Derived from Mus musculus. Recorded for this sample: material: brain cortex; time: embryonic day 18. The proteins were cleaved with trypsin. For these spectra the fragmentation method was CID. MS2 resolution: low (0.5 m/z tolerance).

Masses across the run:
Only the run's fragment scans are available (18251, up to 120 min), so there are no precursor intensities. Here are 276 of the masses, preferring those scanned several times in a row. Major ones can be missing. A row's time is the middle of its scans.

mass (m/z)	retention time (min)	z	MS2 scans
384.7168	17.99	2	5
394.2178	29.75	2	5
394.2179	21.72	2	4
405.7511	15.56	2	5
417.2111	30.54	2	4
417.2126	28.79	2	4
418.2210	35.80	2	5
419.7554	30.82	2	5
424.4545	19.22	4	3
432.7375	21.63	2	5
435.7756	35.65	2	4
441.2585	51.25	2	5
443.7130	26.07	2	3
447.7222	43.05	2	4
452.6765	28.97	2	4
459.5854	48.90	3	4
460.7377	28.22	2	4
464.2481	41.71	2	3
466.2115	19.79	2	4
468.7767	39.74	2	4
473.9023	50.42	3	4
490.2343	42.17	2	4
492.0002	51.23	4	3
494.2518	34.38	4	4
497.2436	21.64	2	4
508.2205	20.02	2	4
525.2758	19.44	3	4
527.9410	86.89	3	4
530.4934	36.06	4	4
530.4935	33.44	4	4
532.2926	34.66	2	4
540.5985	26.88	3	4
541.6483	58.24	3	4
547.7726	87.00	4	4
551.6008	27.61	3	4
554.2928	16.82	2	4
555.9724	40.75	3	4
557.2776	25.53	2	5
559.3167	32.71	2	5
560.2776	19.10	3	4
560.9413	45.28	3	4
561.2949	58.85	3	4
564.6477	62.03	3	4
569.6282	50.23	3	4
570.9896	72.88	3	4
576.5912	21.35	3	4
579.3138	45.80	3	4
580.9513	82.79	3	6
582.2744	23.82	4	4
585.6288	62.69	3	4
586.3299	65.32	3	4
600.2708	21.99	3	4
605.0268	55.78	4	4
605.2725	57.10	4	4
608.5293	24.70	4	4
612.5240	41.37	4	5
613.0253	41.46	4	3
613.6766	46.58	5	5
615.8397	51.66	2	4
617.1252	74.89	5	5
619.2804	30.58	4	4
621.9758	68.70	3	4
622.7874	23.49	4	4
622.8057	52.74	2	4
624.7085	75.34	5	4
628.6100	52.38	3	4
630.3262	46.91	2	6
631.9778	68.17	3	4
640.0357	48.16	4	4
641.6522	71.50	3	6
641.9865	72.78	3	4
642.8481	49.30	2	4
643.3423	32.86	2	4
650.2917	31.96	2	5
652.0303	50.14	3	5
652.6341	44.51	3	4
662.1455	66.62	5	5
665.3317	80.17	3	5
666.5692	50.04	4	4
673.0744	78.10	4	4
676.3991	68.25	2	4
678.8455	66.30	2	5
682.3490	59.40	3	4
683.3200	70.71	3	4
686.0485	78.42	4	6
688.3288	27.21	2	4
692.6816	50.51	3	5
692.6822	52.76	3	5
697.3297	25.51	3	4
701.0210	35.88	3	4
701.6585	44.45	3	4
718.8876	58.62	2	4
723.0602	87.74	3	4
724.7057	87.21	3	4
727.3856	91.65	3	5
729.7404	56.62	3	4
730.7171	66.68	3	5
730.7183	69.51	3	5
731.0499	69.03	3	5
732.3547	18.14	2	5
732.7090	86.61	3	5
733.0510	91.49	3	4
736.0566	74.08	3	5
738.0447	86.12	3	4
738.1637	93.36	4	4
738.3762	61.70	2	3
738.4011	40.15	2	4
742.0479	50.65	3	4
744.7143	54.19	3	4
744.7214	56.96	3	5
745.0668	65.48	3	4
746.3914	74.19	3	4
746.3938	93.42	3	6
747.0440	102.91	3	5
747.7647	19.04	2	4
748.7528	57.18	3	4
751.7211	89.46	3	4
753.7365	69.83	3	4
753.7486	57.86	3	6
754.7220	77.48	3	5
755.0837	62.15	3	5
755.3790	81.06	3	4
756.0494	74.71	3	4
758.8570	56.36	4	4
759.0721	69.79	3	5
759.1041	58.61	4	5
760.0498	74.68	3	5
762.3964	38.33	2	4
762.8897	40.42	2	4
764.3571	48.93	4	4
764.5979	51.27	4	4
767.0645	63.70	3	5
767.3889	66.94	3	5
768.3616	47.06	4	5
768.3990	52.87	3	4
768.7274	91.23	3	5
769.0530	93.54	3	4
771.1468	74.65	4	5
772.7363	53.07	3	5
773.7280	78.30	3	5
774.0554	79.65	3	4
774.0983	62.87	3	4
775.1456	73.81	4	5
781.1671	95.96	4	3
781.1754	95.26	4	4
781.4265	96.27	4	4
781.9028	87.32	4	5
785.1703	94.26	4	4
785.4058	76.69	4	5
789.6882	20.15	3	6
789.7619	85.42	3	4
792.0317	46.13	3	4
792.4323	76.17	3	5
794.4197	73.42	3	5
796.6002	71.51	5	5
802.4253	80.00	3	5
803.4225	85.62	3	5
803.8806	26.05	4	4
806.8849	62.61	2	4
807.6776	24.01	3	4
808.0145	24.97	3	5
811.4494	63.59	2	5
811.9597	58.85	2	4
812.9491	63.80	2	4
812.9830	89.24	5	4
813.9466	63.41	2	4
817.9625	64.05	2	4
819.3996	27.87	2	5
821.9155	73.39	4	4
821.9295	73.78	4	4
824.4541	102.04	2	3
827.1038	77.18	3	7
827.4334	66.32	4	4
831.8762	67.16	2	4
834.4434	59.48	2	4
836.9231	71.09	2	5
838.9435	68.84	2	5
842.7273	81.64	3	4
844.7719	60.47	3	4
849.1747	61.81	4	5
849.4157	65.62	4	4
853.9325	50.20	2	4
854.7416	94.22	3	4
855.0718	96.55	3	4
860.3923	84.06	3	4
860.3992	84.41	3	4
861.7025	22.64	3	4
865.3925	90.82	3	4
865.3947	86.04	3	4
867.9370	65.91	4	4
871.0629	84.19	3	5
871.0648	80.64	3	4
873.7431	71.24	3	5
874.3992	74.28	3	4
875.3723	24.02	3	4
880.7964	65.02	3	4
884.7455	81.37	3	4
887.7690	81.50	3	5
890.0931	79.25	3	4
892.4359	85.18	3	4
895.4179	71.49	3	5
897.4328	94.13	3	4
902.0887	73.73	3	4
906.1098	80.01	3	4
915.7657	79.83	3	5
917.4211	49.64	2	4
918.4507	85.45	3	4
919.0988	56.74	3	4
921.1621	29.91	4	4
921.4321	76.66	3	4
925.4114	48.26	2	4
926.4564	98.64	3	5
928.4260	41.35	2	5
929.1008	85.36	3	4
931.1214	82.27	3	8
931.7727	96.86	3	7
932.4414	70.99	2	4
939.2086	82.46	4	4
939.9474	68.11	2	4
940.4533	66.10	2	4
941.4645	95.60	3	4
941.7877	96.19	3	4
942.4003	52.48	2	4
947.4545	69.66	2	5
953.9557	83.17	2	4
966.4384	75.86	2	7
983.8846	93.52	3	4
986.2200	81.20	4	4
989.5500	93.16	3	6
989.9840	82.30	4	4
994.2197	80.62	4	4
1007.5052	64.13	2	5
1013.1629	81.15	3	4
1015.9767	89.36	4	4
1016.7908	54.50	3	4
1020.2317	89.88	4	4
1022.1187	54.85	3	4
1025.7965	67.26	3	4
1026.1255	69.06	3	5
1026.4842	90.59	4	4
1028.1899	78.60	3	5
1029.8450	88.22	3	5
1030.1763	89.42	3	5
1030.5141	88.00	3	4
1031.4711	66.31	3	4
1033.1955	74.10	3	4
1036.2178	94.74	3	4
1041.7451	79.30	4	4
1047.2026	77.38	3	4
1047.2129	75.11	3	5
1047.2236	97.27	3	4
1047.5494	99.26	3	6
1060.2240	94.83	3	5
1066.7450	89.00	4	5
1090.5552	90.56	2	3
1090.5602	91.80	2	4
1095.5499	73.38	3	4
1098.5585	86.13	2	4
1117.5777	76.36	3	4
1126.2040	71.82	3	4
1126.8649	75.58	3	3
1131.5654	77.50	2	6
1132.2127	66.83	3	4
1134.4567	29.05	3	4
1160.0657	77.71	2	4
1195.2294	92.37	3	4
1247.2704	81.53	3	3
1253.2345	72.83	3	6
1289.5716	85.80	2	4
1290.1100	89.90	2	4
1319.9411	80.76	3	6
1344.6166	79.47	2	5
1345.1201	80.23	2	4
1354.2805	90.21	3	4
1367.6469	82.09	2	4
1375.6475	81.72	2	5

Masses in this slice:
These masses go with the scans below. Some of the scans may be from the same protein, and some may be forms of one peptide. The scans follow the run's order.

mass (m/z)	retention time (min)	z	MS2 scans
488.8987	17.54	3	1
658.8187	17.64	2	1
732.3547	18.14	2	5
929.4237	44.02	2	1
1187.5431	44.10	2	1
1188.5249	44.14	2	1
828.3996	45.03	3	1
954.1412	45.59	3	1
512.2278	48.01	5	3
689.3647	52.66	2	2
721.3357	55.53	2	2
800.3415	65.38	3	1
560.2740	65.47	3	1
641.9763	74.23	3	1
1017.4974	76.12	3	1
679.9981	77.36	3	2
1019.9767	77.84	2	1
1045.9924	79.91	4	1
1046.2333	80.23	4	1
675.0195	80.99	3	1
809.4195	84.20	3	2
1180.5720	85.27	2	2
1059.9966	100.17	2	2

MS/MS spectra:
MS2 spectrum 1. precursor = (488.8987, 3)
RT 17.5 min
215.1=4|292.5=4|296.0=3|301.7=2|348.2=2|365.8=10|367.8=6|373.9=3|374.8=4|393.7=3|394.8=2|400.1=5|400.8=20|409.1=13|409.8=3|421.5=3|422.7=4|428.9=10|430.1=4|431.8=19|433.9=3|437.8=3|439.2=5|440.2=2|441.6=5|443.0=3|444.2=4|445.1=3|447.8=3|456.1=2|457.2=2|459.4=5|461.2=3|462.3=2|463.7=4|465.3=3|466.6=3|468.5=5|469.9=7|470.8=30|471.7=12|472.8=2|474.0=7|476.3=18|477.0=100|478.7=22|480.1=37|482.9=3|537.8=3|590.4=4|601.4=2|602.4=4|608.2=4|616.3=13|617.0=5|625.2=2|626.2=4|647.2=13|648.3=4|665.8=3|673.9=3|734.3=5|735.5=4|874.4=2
Peak labels: 477.0 -> y4 | 431.8 -> y8²⁺ | 409.1 -> b8²⁺ | 647.2 -> y6 | 365.8 -> b7²⁺ | 428.9 -> b9-H2O²⁺ | 474.0 -> b5 | 734.3 -> y7 | 215.1 -> b2 | 648.3 -> y6 13C | 348.2 -> y3 | 874.4 -> b9
Peptide call: VDGTTQQSGIENSK selected as M+1
Confidence in the match: 85%

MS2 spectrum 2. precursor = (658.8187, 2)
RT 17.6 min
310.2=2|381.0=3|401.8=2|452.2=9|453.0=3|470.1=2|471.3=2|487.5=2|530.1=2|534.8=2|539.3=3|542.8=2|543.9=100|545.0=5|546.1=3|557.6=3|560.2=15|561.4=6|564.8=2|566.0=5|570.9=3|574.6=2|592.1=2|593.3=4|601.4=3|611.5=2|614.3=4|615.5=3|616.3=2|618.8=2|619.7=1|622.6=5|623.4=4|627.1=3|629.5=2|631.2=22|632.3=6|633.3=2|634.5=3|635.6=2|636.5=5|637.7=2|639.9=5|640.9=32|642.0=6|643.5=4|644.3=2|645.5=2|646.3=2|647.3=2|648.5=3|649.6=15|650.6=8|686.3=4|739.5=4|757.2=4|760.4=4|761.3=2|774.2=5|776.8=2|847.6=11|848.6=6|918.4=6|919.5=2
Peak labels: 543.9 -> y12²⁺ | 631.2 -> y7 | 649.6 -> prec-H2O²⁺ | 560.2 -> y6 | 847.6 -> y9 | 452.2 -> b5-H2O | 632.3 -> y7 13C | 918.4 -> y10 | 561.4 -> y6 13C | 848.6 -> y9 13C | 614.3 -> y7-NH3 | 757.2 -> b8 | 760.4 -> y8 | 686.3 -> b7 | 919.5 -> y10 13C | 470.1 -> b5 | 761.3 -> y8 13C | 310.2 -> b3-H2O
Peptide call: ETPAASEAPSSAAK
Confidence in the match: 90%
Source protein: Brain acid soluble protein 1 (Basp1, Q91XV3)

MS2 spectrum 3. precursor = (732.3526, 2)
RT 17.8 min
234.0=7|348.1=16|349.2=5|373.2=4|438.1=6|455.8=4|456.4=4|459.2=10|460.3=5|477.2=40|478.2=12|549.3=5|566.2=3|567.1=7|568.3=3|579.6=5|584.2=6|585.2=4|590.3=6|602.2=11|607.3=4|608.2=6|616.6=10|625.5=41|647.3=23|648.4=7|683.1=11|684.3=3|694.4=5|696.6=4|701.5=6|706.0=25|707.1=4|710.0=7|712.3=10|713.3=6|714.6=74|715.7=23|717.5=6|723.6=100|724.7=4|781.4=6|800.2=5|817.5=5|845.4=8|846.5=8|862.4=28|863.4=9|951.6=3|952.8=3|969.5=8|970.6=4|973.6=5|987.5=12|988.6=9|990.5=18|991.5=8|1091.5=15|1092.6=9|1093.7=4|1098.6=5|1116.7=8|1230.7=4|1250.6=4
Peak labels: 723.6 -> prec-H2O²⁺ | 625.5 -> y12²⁺ | 477.2 -> y4 | 862.4 -> y8 | 647.3 -> y6 | 990.5 -> y9 | 348.1 -> y3 | 1091.5 -> y10 | 987.5 -> b10 | 478.2 -> y4 13C | 683.1 -> y13²⁺ | 602.2 -> b6 | 712.3 -> b7-H2O | 459.2 -> y4-H2O | 988.6 -> b10 13C | 1092.6 -> y10 13C | 863.4 -> y8 13C | 991.5 -> y9 13C | 969.5 -> b10-H2O | 845.4 -> y8-NH3 | 648.4 -> y6 13C | 234.0 -> y2 | 584.2 -> b6-H2O | 590.3 -> y5 | 1098.6 -> b11-H2O | 800.2 -> b8-NH3 | 373.2 -> b4 | 970.6 -> b10-H2O 13C | 1230.7 -> b12
Peptide call: VDGTTQQSGIENSK
Confidence in the match: 99%

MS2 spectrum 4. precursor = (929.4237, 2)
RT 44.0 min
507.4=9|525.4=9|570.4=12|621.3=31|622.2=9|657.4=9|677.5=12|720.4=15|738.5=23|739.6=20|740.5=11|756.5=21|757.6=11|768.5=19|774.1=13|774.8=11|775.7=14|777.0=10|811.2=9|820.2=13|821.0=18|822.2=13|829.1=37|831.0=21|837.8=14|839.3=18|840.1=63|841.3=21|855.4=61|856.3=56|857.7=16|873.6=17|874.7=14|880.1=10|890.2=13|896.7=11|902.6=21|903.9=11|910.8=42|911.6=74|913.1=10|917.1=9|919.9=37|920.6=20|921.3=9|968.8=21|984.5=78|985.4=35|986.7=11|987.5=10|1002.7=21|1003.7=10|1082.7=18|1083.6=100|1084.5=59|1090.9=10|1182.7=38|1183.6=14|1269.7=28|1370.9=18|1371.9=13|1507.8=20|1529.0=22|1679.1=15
Peak labels: 1083.6 -> y9 | 984.5 -> y8 | 840.1 -> b16²⁺ | 855.4 -> y7 | 1084.5 -> y9 13C | 1182.7 -> y10 | 829.1 -> y15²⁺ | 919.9 -> prec-H2O²⁺ | 985.4 -> y8 13C | 621.3 -> y5 | 1269.7 -> y11 | 756.5 -> b8-H2O | 1002.7 -> b10 | 768.5 -> y6 | 873.6 -> b9 | 1679.1 -> b16 | 1183.6 -> y10 13C | 570.4 -> b6-H2O | 757.6 -> b8-H2O 13C | 1003.7 -> b10 13C | 622.2 -> y5 13C | 657.4 -> b7-H2O | 507.4 -> y4
Peptide call: VTQGTTSVVQ(deam)SFNRGDC(cam) selected as M+1
Confidence in the match: 90%

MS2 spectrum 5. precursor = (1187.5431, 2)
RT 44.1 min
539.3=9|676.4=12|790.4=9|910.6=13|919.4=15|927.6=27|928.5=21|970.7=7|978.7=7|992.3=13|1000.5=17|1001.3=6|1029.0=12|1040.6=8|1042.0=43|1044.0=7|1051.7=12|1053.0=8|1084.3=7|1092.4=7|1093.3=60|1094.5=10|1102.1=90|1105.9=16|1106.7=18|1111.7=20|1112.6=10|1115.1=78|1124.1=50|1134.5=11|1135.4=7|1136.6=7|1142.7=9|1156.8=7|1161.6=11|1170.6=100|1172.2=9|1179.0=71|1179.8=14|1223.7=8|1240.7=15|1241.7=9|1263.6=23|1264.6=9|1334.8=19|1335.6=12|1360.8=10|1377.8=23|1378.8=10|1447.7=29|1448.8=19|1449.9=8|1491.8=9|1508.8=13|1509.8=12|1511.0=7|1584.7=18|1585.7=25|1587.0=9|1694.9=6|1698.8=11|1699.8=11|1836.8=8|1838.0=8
Peak labels: 1179.0 -> prec-H2O²⁺ | 1447.7 -> b13 | 927.6 -> y7 | 1263.6 -> b11 | 1377.8 -> y11 | 1111.7 -> y9 | 1448.8 -> b13 13C | 1334.8 -> b12 | 1584.7 -> b14 | 1240.7 -> y10 | 1508.8 -> y12 | 1335.6 -> b12 13C | 1509.8 -> y12 13C | 676.4 -> y5 | 1134.5 -> b10 | 1699.8 -> b15 13C | 1698.8 -> b15 | 1112.6 -> y9 13C | 1378.8 -> y11 13C | 1360.8 -> y11-NH3 | 790.4 -> y6 | 539.3 -> y4 | 1264.6 -> b11 13C | 1241.7 -> y10 13C | 1491.8 -> y12-NH3 | 1223.7 -> y10-NH3 | 1836.8 -> y15-H2O | 1040.6 -> y8 | 1135.4 -> b10 13C | 978.7 -> y16²⁺ | 1694.9 -> y14
Peptide call: GDVFTC(cam)SVMHEALHNHYTQK
Confidence in the match: 99%

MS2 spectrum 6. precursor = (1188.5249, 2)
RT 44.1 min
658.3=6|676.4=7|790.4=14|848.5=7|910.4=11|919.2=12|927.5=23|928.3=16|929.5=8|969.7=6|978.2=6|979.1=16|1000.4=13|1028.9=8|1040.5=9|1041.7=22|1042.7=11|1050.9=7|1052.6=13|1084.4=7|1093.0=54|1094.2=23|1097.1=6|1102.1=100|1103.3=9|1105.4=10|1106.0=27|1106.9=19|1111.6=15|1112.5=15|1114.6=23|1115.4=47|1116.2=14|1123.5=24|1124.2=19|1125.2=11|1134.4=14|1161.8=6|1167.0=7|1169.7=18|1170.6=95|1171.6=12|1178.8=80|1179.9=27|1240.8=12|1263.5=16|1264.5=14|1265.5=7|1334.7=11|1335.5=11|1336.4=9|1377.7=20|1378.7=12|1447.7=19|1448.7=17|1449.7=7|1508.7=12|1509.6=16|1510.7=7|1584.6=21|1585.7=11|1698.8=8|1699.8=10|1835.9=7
Peak labels: 1102.1 -> y18²⁺ | 1178.8 -> prec-H2O²⁺ | 1093.0 -> y18-H2O²⁺ | 1115.4 -> b19²⁺ | 1584.6 -> b14 | 1447.7 -> b13 | 1448.7 -> b13 13C | 1263.5 -> b11 | 1509.6 -> y12 | 979.1 -> y16²⁺ | 1112.5 -> y9 | 1134.4 -> b10 | 1264.5 -> b11 13C | 1052.6 -> y17²⁺ | 1000.4 -> b17²⁺ | 1334.7 -> b12 | 1585.7 -> b14 13C | 1335.5 -> b12 13C | 1699.8 -> b15 | 676.4 -> y5 | 1050.9 -> b18²⁺ | 1510.7 -> y12 13C | 658.3 -> y5-H2O
Peptide call: GDVFTC(cam)SVMHEALHN(deam)HYTQK selected as M+1
Confidence in the match: 90%

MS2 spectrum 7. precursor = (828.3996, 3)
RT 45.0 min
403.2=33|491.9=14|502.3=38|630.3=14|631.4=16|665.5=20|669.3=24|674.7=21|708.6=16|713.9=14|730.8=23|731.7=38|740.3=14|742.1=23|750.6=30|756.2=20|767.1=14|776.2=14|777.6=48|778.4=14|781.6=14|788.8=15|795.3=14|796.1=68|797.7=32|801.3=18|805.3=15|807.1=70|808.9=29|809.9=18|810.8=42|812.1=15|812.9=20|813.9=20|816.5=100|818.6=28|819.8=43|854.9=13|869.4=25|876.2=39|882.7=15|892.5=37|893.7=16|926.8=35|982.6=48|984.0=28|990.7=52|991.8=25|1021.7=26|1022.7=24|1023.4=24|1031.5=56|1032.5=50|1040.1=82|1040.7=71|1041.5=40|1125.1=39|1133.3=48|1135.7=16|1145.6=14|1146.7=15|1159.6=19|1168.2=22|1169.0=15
Peak labels: 1040.7 -> b18²⁺ | 796.1 -> b14²⁺ | 1133.3 -> b20²⁺ | 777.6 -> y7 | 982.6 -> b9 | 731.7 -> b13²⁺ | 502.3 -> y5 | 892.5 -> y8 | 926.8 -> b16²⁺ | 403.2 -> y4 | 750.6 -> y13²⁺ | 869.4 -> b8 | 669.3 -> y12²⁺ | 674.7 -> b12²⁺ | 665.5 -> b12-H2O²⁺ | 1159.6 -> b21-H2O²⁺ | 893.7 -> y8 13C | 1135.7 -> y10 | 1145.6 -> b10 | 491.9 -> b9²⁺ | 630.3 -> y6
Peptide call: TSRPENAIIYSN(deam)NEDFQVGQAK selected as M+1
Confidence in the match: 85%
Source protein: Transketolase (Tkt, P40142)

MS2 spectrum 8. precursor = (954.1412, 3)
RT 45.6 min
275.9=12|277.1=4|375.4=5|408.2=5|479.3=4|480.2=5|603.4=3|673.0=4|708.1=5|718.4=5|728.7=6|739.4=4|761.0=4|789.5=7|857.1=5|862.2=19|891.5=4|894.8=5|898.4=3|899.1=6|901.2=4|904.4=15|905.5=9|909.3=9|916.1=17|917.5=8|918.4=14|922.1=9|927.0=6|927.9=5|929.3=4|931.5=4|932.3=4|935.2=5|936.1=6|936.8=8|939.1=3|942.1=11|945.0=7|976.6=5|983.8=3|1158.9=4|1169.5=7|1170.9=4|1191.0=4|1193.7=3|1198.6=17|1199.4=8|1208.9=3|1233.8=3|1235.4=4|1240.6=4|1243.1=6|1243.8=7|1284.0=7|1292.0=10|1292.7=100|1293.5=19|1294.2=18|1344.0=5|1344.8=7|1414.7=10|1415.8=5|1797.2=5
Peak labels: 1292.7 -> b29²⁺ | 1198.6 -> b14-NH3 or b27-H2O²⁺ | 918.4 -> b11 | 275.9 -> y2 | 789.5 -> b10 | 1344.8 -> b15 | 899.1 -> b21²⁺ | 1243.1 -> b28²⁺ | 976.6 -> y9 | 718.4 -> b9 | 375.4 -> y3 | 408.2 -> b5 | 673.0 -> b15²⁺ | 479.3 -> b6 | 1191.0 -> y25²⁺ | 603.4 -> y12²⁺
Peptide call: APAPAAPAAAEPQ(deam)AEAPAAAASSEQSVAVKE selected as M+1
Confidence in the match: 80%
Lower-ranked matches: APAPAAPAAAEPQAEAPAAAASSEQ(deam)SVAVKE selected as M+1 10%
Source protein: Brain acid soluble protein 1 (Basp1, Q91XV3)

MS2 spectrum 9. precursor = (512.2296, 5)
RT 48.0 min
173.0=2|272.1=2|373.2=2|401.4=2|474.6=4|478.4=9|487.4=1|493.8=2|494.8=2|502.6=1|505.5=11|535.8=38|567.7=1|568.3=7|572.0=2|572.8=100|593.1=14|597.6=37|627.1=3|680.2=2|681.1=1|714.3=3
Peak labels: no ion series assigned
Peptide call: no peptide assigned

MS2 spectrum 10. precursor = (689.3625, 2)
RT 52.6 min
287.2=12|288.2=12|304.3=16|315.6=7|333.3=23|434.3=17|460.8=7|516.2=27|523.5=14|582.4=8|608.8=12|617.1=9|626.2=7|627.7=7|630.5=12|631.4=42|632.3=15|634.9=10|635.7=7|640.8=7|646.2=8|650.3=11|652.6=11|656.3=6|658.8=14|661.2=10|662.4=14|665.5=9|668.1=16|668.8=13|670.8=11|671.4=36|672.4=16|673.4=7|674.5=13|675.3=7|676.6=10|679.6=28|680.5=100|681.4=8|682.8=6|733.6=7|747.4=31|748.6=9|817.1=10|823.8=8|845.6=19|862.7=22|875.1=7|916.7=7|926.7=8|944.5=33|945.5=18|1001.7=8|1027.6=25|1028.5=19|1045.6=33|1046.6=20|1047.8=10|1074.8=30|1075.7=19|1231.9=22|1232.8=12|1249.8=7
Peak labels: 680.5 -> prec-H2O²⁺ | 631.4 -> b5 | 1045.6 -> b9 | 944.5 -> b8 | 747.4 -> y6 | 1074.8 -> y9 | 516.2 -> b4 | 1027.6 -> b9-H2O | 333.3 -> y2 | 1231.9 -> b10 | 862.7 -> y7 | 1046.6 -> b9 13C | 1028.5 -> b9-H2O 13C | 1075.7 -> y9 13C | 845.6 -> b7 | 945.5 -> b8 13C | 434.3 -> y3 | 304.3 -> b2 | 632.3 -> b5 13C | 523.5 -> b9²⁺ | 287.2 -> b2-NH3 | 1232.8 -> b10 13C | 926.7 -> b8-H2O | 916.7 -> a8
Peptide call: FRPDDITVTWK
Confidence in the match: 99%

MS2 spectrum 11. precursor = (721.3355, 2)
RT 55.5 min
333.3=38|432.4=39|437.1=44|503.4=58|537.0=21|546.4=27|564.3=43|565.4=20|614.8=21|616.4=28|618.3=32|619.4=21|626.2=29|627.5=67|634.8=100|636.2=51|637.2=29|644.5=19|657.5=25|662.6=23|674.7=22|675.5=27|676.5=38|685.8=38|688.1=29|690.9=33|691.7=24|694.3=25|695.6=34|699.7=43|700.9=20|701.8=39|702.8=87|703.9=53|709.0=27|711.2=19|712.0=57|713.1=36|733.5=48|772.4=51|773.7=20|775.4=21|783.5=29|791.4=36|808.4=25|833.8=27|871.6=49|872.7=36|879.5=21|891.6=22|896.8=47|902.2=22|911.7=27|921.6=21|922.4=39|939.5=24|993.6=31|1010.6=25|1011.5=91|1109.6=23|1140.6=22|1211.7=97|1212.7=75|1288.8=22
Peak labels: 634.8 -> y6 | 1211.7 -> y11 | 1011.5 -> y9 | 1212.7 -> y11 13C | 503.4 -> y5 | 733.5 -> y7 | 896.8 -> y8 | 432.4 -> y4 | 333.3 -> y3 | 616.4 -> y6-H2O | 546.4 -> b5 | 808.4 -> b7 | 1010.6 -> b9 | 939.5 -> b8 | 1109.6 -> b10 | 1140.6 -> y10 | 879.5 -> y8-NH3 | 921.6 -> b8-H2O
Peptide call: TEAEDYVMAVADK
Confidence in the match: 99%
Source protein: Microtubule-associated protein 1B (Map1b, P14873)

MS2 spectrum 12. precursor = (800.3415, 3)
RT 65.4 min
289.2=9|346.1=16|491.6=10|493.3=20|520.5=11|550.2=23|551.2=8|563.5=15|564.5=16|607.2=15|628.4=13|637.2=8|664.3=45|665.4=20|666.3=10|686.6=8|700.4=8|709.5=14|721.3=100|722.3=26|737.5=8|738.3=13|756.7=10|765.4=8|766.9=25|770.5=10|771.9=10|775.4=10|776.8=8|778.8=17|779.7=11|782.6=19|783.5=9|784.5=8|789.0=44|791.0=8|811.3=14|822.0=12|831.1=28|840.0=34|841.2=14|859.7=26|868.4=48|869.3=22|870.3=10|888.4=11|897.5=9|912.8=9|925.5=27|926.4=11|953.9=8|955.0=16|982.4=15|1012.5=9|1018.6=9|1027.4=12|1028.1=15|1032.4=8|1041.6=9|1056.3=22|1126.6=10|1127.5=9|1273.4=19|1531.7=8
Peak labels: 721.3 -> y9 | 664.3 -> y8 or b9 | 840.0 -> b21²⁺ | 831.1 -> b21-H2O²⁺ | 722.3 -> y9 13C | 550.2 -> y6 | 493.3 -> y5 | 1273.4 -> b16 or y15 | 346.1 -> y4 | 607.2 -> y7 | 982.4 -> y12 or b13 | 709.5 -> y17²⁺ or b18²⁺ | 811.3 -> b10 | 628.4 -> b16-H2O²⁺ or y15-H2O²⁺ | 738.3 -> y18²⁺ or b19²⁺ | 1027.4 -> b26²⁺ | 1126.6 -> y14 | 1018.6 -> b26-H2O²⁺ | 1127.5 -> y14 13C | 1012.5 -> y25²⁺ | 289.2 -> y3 | 551.2 -> y6 13C | 953.9 -> b25²⁺
Peptide call: GGGFGGGSSFGGGSGFSGGGFGGGGFGGGR
Confidence in the match: 99%
Source protein: Keratin, type II cytoskeletal 2 epidermal (KRT2, P35908, Homo sapiens) (or a close relative), a common contaminant

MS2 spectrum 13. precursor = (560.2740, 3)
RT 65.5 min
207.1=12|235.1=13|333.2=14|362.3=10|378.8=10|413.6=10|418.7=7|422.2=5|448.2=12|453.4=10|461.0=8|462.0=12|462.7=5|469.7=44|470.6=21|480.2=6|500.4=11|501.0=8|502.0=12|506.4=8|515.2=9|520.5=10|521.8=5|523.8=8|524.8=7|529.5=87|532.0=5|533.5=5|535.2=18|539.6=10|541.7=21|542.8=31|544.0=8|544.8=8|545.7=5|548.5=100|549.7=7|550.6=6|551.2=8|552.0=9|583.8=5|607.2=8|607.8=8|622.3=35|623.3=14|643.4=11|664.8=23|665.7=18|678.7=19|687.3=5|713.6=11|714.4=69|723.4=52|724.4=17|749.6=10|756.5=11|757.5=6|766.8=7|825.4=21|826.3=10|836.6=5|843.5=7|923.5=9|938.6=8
Peak labels: 548.5 -> y9²⁺ | 529.5 -> b9²⁺ | 714.4 -> b12-H2O²⁺ | 723.4 -> y6 | 469.7 -> b8-H2O²⁺ | 622.3 -> y5 | 825.4 -> b7-H2O | 724.4 -> y6 13C | 623.3 -> y5 13C | 207.1 -> b2-H2O | 826.3 -> b7-H2O 13C | 362.3 -> y6²⁺ | 766.8 -> b13²⁺ | 843.5 -> b7 | 418.7 -> y7²⁺ | 422.2 -> b7²⁺ | 836.6 -> y7
Peptide call: HSENN(deam)LFLTKMESK
Confidence in the match: 25%
Lower-ranked matches: GDFSVHISSAC(cam)RSQK 20%; HSEN(deam)NLFLTKMESK 20%
Source protein: Progesterone immunomodulatory binding factor 1 (Pibf1, E9Q6K3), if the peptide is right

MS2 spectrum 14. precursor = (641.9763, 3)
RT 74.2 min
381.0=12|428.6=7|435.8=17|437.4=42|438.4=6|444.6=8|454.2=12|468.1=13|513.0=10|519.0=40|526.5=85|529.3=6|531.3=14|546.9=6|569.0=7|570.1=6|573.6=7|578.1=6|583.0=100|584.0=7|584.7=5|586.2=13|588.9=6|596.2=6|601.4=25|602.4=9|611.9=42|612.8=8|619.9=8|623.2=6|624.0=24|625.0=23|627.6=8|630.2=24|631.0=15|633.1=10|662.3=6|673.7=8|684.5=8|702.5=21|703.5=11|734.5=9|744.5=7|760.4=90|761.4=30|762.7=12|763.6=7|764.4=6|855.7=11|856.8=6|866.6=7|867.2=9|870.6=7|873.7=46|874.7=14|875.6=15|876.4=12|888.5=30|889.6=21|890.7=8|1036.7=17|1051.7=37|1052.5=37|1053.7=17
Peak labels: no ion series assigned
Peptide call: unidentified

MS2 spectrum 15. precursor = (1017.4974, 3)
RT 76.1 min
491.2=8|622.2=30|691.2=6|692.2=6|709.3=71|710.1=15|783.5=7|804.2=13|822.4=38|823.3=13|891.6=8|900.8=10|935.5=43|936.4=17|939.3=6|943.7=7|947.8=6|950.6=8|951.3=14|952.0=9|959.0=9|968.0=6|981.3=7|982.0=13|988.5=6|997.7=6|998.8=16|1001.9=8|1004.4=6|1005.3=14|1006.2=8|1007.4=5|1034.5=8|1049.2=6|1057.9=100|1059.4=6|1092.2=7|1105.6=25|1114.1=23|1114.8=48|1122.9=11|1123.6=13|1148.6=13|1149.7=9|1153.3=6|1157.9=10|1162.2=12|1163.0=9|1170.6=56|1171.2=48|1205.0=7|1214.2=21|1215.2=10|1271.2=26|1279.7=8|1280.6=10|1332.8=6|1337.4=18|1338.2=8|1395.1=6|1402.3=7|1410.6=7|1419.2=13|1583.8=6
Peak labels: 1057.9 -> b19²⁺ | 709.3 -> y6 | 1171.2 -> b21²⁺ | 1114.8 -> b20²⁺ | 935.5 -> y8 | 822.4 -> y7 | 622.2 -> y5 | 1271.2 -> b23-H2O²⁺ or y23-H2O²⁺ | 1105.6 -> a10 or b20-H2O²⁺ | 936.4 -> y8 13C | 710.1 -> y6 13C | 951.3 -> b17²⁺ | 1123.6 -> y20²⁺ | 823.3 -> y7 13C | 1148.6 -> y10 | 1419.2 -> y25²⁺ | 1162.2 -> b21-H2O²⁺ | 900.8 -> b16²⁺ | 1280.6 -> y23²⁺ or b23²⁺ | 1149.7 -> y10 13C | 959.0 -> y17²⁺ | 491.2 -> y4 or b4 | 1034.5 -> y9 | 1395.1 -> b25²⁺
Peptide call: VLYDAEISQ(deam)IHQSVTDTNVILSMDNSR selected as M+1
Confidence in the match: 60%
Lower-ranked matches: VLYDAEISQIHQ(deam)SVTDTNVILSMDNSR selected as M+1 30%
Source protein: Keratin, type II cytoskeletal 2 epidermal (KRT2, P35908, Homo sapiens) (or a close relative), a common contaminant

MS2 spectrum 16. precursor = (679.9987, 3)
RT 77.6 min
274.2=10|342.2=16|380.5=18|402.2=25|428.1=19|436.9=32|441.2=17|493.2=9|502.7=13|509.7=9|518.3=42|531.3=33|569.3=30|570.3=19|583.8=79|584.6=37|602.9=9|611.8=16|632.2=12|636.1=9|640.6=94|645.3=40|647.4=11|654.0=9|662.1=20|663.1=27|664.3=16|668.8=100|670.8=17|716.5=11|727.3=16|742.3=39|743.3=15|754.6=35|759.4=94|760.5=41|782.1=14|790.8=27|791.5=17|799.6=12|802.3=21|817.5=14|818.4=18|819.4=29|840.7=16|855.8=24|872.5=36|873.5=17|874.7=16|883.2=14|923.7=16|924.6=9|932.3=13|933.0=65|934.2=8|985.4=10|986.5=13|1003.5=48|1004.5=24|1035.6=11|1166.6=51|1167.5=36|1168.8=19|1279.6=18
Peak labels: 640.6 -> y10²⁺ or b12²⁺ | 759.4 -> y6 or b8 | 583.8 -> y9²⁺ | 1166.6 -> y9 | 1003.5 -> b10 | 518.3 -> y4 | 742.3 -> b8-NH3 | 1167.5 -> y9 13C | 872.5 -> b9 | 436.9 -> b9²⁺ | 1004.5 -> b10 13C | 380.5 -> y6²⁺ or b8²⁺ | 818.4 -> b15²⁺ | 1279.6 -> b12 or y10 | 873.5 -> b9 13C | 923.7 -> b17-H2O²⁺ | 743.3 -> b8-NH3 13C | 883.2 -> b16²⁺ | 986.5 -> b10-NH3 | 1035.6 -> y8 | 274.2 -> y2 | 985.4 -> b10-H2O
Peptide call: AAAEAANC(cam)IMEM(ox)LKDEVR
Confidence in the match: 85%
Source protein: type I protein arginine methyltransferase (Prmt1, A0A171KXD3)

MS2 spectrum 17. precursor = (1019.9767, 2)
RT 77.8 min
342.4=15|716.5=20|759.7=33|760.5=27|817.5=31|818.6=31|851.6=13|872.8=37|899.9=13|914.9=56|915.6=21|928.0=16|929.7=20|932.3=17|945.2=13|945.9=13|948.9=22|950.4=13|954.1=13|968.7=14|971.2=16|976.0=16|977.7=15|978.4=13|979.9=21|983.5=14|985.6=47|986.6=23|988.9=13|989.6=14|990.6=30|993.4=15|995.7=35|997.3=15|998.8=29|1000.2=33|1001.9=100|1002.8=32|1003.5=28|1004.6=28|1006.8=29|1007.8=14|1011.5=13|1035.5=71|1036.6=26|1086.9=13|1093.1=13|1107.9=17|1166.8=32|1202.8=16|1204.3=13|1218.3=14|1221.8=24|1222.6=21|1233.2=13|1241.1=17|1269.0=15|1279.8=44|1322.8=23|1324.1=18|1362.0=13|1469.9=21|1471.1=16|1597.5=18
Peak labels: 1035.5 -> y8 | 985.6 -> b10-H2O | 1279.8 -> y10 | 872.8 -> b9 | 759.7 -> y6 or b8 | 1166.8 -> y9 | 1003.5 -> b10 | 1036.6 -> y8 13C | 948.9 -> y16²⁺
Peptide call: AAAEAANC(cam)IMEM(ox)LKDEVR selected as M+1
Confidence in the match: 90%
Lower-ranked matches: AAAEAAN(deam)C(cam)IMEM(ox)LKDEVR 5%
Source protein: type I protein arginine methyltransferase (Prmt1, A0A171KXD3)

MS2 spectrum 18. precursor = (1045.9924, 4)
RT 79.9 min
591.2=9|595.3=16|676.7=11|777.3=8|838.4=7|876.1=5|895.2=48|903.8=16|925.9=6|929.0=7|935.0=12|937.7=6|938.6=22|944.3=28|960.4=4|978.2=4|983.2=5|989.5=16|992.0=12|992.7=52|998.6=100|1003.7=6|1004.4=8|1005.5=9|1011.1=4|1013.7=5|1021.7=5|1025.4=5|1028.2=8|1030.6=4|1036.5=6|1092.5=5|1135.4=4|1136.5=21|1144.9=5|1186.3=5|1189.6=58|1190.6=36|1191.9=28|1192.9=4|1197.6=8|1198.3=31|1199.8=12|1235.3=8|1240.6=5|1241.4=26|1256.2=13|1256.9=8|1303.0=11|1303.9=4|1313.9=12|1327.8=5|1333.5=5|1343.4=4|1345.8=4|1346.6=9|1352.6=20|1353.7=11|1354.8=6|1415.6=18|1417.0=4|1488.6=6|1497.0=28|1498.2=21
Peak labels: 1189.6 -> y10 | 895.2 -> b24³⁺ | 1190.6 -> y10 13C | 1497.0 -> b26²⁺ | 1352.6 -> y11 | 1415.6 -> b25²⁺ | 903.8 -> b16²⁺ | 595.3 -> y10²⁺ | 1256.2 -> b22²⁺ | 1199.8 -> b21²⁺ | 1303.0 -> b34³⁺ | 1353.7 -> y11 13C | 676.7 -> y11²⁺ | 591.2 -> y4 | 1005.5 -> y8 | 777.3 -> y6 | 1003.7 -> b18²⁺ | 1092.5 -> y9
Peptide call: VYTM(ox)GPPREELSSRSVSLTC(cam)MINGFYPSDISVEWEK
Confidence in the match: 45%
Lower-ranked matches: VYTMGPPREELSSRSVSLTC(cam)M(ox)INGFYPSDISVEWEK 45%

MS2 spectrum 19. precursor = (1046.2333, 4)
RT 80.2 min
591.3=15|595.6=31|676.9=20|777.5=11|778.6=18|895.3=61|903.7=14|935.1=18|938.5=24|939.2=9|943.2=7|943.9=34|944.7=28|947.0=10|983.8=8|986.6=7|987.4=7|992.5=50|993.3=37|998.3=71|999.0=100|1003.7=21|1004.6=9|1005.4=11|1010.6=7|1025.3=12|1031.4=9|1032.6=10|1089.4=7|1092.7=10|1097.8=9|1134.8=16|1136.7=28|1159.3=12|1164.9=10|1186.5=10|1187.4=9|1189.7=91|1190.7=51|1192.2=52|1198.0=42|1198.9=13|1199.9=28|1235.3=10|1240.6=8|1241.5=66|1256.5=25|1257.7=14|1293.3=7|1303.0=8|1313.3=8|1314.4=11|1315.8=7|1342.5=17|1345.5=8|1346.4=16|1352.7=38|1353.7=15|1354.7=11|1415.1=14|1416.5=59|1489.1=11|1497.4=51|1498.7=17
Peak labels: 1189.7 -> y10 | 895.3 -> b24³⁺ | 1497.4 -> b26²⁺ | 1190.7 -> y10 13C | 1198.0 -> b32³⁺ | 1352.7 -> y11 | 595.6 -> y10²⁺ | 1199.9 -> b21²⁺ or y31-H2O³⁺ | 1256.5 -> b22²⁺ | 1003.7 -> b18²⁺ | 676.9 -> y11²⁺ | 1342.5 -> b24²⁺ | 1353.7 -> y11 13C | 591.3 -> y4 | 903.7 -> b16²⁺ | 1005.4 -> y8 | 777.5 -> y6 | 1092.7 -> y9 | 947.0 -> b17²⁺ | 1089.4 -> y18²⁺
Peptide call: VYTM(ox)GPPREELSSRSVSLTC(cam)MIN(deam)GFYPSDISVEWEK
Confidence in the match: 35%
Lower-ranked matches: VYTMGPPREELSSRSVSLTC(cam)M(ox)IN(deam)GFYPSDISVEWEK 15%; VYTM(ox)GPPREELSSRSVSLTC(cam)MINGFYPSDISVEWEK selected as M+1 10%

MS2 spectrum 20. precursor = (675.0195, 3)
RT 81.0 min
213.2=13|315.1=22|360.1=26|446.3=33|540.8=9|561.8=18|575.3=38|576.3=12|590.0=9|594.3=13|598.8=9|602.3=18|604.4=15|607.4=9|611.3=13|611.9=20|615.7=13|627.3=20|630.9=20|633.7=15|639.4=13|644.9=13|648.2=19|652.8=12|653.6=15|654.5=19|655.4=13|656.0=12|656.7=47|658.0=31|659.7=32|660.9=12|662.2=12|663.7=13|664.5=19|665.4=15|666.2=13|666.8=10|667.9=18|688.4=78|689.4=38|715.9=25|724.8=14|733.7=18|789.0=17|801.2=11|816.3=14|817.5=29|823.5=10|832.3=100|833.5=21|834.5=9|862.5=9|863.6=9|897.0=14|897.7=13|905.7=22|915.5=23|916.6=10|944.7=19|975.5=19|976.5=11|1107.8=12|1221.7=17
Peak labels: 832.3 -> y15²⁺ | 688.4 -> y6 | 689.4 -> y6 13C | 575.3 -> y5 | 446.3 -> y4 | 817.5 -> b15²⁺ | 360.1 -> b3 | 915.5 -> y8 | 905.7 -> y16²⁺ | 654.5 -> y11²⁺ | 944.7 -> b9 | 667.9 -> b12²⁺ | 789.0 -> b14²⁺ | 1221.7 -> b11 | 816.3 -> b8 | 724.8 -> b13²⁺ | 213.2 -> b2 | 611.3 -> b11²⁺ or b6-NH3 | 576.3 -> y5 13C | 916.6 -> y8 13C
Peptide call: VLFPGNSTQYNILEGLEK selected as M+1
Confidence in the match: 75%
Lower-ranked matches: VLFPGNSTQYN(deam)ILEGLEK 10%
Source protein: Microtubule-associated protein 1B (Map1b, P14873)

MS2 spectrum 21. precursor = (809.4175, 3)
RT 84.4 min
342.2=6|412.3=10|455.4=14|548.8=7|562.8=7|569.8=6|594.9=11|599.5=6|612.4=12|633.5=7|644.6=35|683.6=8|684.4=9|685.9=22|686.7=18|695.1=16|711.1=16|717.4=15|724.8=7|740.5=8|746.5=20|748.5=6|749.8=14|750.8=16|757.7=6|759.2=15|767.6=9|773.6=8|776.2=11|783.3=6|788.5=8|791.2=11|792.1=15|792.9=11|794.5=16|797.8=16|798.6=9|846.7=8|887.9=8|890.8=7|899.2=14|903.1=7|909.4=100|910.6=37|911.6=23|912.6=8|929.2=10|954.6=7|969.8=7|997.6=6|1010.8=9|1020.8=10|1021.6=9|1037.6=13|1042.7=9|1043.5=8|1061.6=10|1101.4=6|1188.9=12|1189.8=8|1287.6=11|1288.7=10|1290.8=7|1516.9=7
Peak labels: 909.4 -> y8 | 910.6 -> y8 13C | 644.6 -> b12²⁺ | 685.9 -> b13-H2O²⁺ | 746.5 -> b7 | 695.1 -> b13²⁺ | 794.5 -> y7-H2O | 759.2 -> b14²⁺ | 455.4 -> y8²⁺ | 1037.6 -> y9 | 1188.9 -> b11 | 612.4 -> y5 | 1287.6 -> b12 | 594.9 -> b11²⁺ | 1288.7 -> b12 13C | 1042.7 -> y19²⁺ or b10-H2O | 1189.8 -> b11 13C | 683.6 -> y12²⁺ | 1516.9 -> b14 | 633.5 -> b6 | 569.8 -> y10²⁺ | 342.2 -> b3
Peptide call: LLDFGSLSNLQVTQPTVGM(ox)NFK selected as M+1
Confidence in the match: 65%
Lower-ranked matches: LLDFGSLSN(deam)LQVTQPTVGM(ox)NFK 10%; LLDFGSLSNLQ(deam)VTQPTVGM(ox)NFK 10%
Source protein: Small ribosomal subunit protein eS17 (Rps17, P63276)

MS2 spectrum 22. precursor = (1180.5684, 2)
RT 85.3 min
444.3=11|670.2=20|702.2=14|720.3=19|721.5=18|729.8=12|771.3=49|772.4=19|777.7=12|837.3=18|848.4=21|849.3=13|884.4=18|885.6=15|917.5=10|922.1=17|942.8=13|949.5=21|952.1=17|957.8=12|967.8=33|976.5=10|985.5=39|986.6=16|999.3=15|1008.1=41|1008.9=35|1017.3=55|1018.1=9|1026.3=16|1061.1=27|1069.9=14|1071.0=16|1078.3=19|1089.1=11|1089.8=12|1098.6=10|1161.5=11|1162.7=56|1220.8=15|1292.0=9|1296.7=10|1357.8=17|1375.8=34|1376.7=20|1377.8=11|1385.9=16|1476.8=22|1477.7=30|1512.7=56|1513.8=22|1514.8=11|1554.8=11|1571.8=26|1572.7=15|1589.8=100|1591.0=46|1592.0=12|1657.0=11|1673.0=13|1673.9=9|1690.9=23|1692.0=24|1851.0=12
Peak labels: 1589.8 -> b15 | 1512.7 -> y14 | 771.3 -> y7 | 1591.0 -> b15 13C | 1008.1 -> y19²⁺ | 985.5 -> y9 | 1375.8 -> b13 | 1571.8 -> b15-H2O | 1692.0 -> b16 13C | 1690.9 -> b16 | 1513.8 -> y14 13C | 1476.8 -> b14 | 848.4 -> b8 | 1376.7 -> b13 13C | 670.2 -> y6 | 720.3 -> b7 | 772.4 -> y7 13C | 884.4 -> y8 | 986.6 -> y9 13C | 702.2 -> b7-H2O | 849.3 -> b8 13C | 1851.0 -> b17 | 1161.5 -> b11 | 1296.7 -> y12-H2O | 917.5 -> a9 | 1098.6 -> y10
Peptide call: ESEGGLFKPTDTLTLTC(cam)TVSGF
Confidence in the match: 99%

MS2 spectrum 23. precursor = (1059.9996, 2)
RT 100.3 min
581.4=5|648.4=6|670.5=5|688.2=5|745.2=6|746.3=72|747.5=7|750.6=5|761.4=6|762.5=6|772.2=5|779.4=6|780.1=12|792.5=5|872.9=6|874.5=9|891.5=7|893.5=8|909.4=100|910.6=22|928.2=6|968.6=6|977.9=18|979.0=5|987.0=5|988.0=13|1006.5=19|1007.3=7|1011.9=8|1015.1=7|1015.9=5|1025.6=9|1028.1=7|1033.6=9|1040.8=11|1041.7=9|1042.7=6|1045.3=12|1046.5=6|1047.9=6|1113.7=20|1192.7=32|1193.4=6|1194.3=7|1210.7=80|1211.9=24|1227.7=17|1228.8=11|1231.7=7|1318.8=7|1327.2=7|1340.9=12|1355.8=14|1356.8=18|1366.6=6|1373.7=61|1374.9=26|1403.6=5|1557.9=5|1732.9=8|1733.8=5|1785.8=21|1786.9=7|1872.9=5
Peak labels: 909.4 -> y8 | 1210.7 -> b11 | 746.3 -> y7 | 1373.7 -> b12 | 1192.7 -> b11-H2O | 910.6 -> y8 13C | 1785.8 -> b16 | 1113.7 -> y10 | 1006.5 -> b9 | 1356.8 -> b12-NH3 | 1227.7 -> y11 | 1355.8 -> b12-H2O | 1340.9 -> y12 | 1045.3 -> b10-H2O | 1228.8 -> y11 13C | 874.5 -> b8-H2O | 1732.9 -> y15 | 1786.9 -> b16 13C | 1007.3 -> b9 13C | 747.5 -> y7 13C | 891.5 -> y8-H2O | 761.4 -> b7-H2O | 648.4 -> b6 | 779.4 -> b7 | 1733.8 -> y15 13C | 1872.9 -> b17 | 1557.9 -> b14
Peptide call: SVSLTC(cam)MINGFYPSDISVE
Confidence in the match: 99%

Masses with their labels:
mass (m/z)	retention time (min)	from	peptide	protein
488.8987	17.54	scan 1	VDGTTQQSGIENSK selected as M+1	-
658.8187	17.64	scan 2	ETPAASEAPSSAAK	Basp1
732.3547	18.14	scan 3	VDGTTQQSGIENSK	-
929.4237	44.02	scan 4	VTQGTTSVVQ(deam)SFNRGDC(cam) selected as M+1	-
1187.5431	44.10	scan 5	GDVFTC(cam)SVMHEALHNHYTQK	-
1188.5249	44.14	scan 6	GDVFTC(cam)SVMHEALHN(deam)HYTQK selected as M+1	-
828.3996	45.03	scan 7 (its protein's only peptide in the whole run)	TSRPENAIIYSN(deam)NEDFQVGQAK selected as M+1	Tkt (rests on one peptide)
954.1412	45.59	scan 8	APAPAAPAAAEPQ(deam)AEAPAAAASSEQSVAVKE selected as M+1 (uncertain)	Basp1
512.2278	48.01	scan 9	unassigned	-
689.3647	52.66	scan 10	FRPDDITVTWK	-
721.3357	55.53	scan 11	TEAEDYVMAVADK	Map1b
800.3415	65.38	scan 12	GGGFGGGSSFGGGSGFSGGGFGGGGFGGGR	KRT2 of Homo sapiens (or a close relative), a contaminant
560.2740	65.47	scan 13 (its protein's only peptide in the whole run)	HSENN(deam)LFLTKMESK (only a guess)	Pibf1, if the peptide is right (rests on one peptide)
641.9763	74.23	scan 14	unassigned	-
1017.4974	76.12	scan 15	VLYDAEISQ(deam)IHQSVTDTNVILSMDNSR selected as M+1 (uncertain)	KRT2 of Homo sapiens (or a close relative), a contaminant
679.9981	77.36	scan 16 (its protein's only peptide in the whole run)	AAAEAANC(cam)IMEM(ox)LKDEVR	Prmt1 (rests on one peptide)
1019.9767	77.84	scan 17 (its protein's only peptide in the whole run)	AAAEAANC(cam)IMEM(ox)LKDEVR selected as M+1	Prmt1 (rests on one peptide)
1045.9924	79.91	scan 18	VYTM(ox)GPPREELSSRSVSLTC(cam)MINGFYPSDISVEWEK (site uncertain)	-
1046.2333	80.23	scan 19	VYTM(ox)GPPREELSSRSVSLTC(cam)MIN(deam)GFYPSDISVEWEK (only a guess)	-
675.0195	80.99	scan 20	VLFPGNSTQYNILEGLEK selected as M+1 (uncertain)	Map1b
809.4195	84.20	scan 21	LLDFGSLSNLQVTQPTVGM(ox)NFK selected as M+1 (modification uncertain)	Rps17
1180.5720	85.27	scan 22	ESEGGLFKPTDTLTLTC(cam)TVSGF	-
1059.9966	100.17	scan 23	SVSLTC(cam)MINGFYPSDISVE	-

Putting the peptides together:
- Scans 2 and 8: 2 peptides of Brain acid soluble protein 1 (Basp1, Q91XV3). These scans cover residues 182-226 of its 226 residues.
- Scans 11 and 20: 2 peptides of Microtubule-associated protein 1B (Map1b, P14873). These scans cover residues 487-504 and 1036-1048 of its 2464 residues.
- Scans 12 and 15: 2 peptides of Keratin, type II cytoskeletal 2 epidermal (KRT2, P35908, Homo sapiens), a common contaminant. These scans cover residues 93-122 and 315-341 of its 639 residues.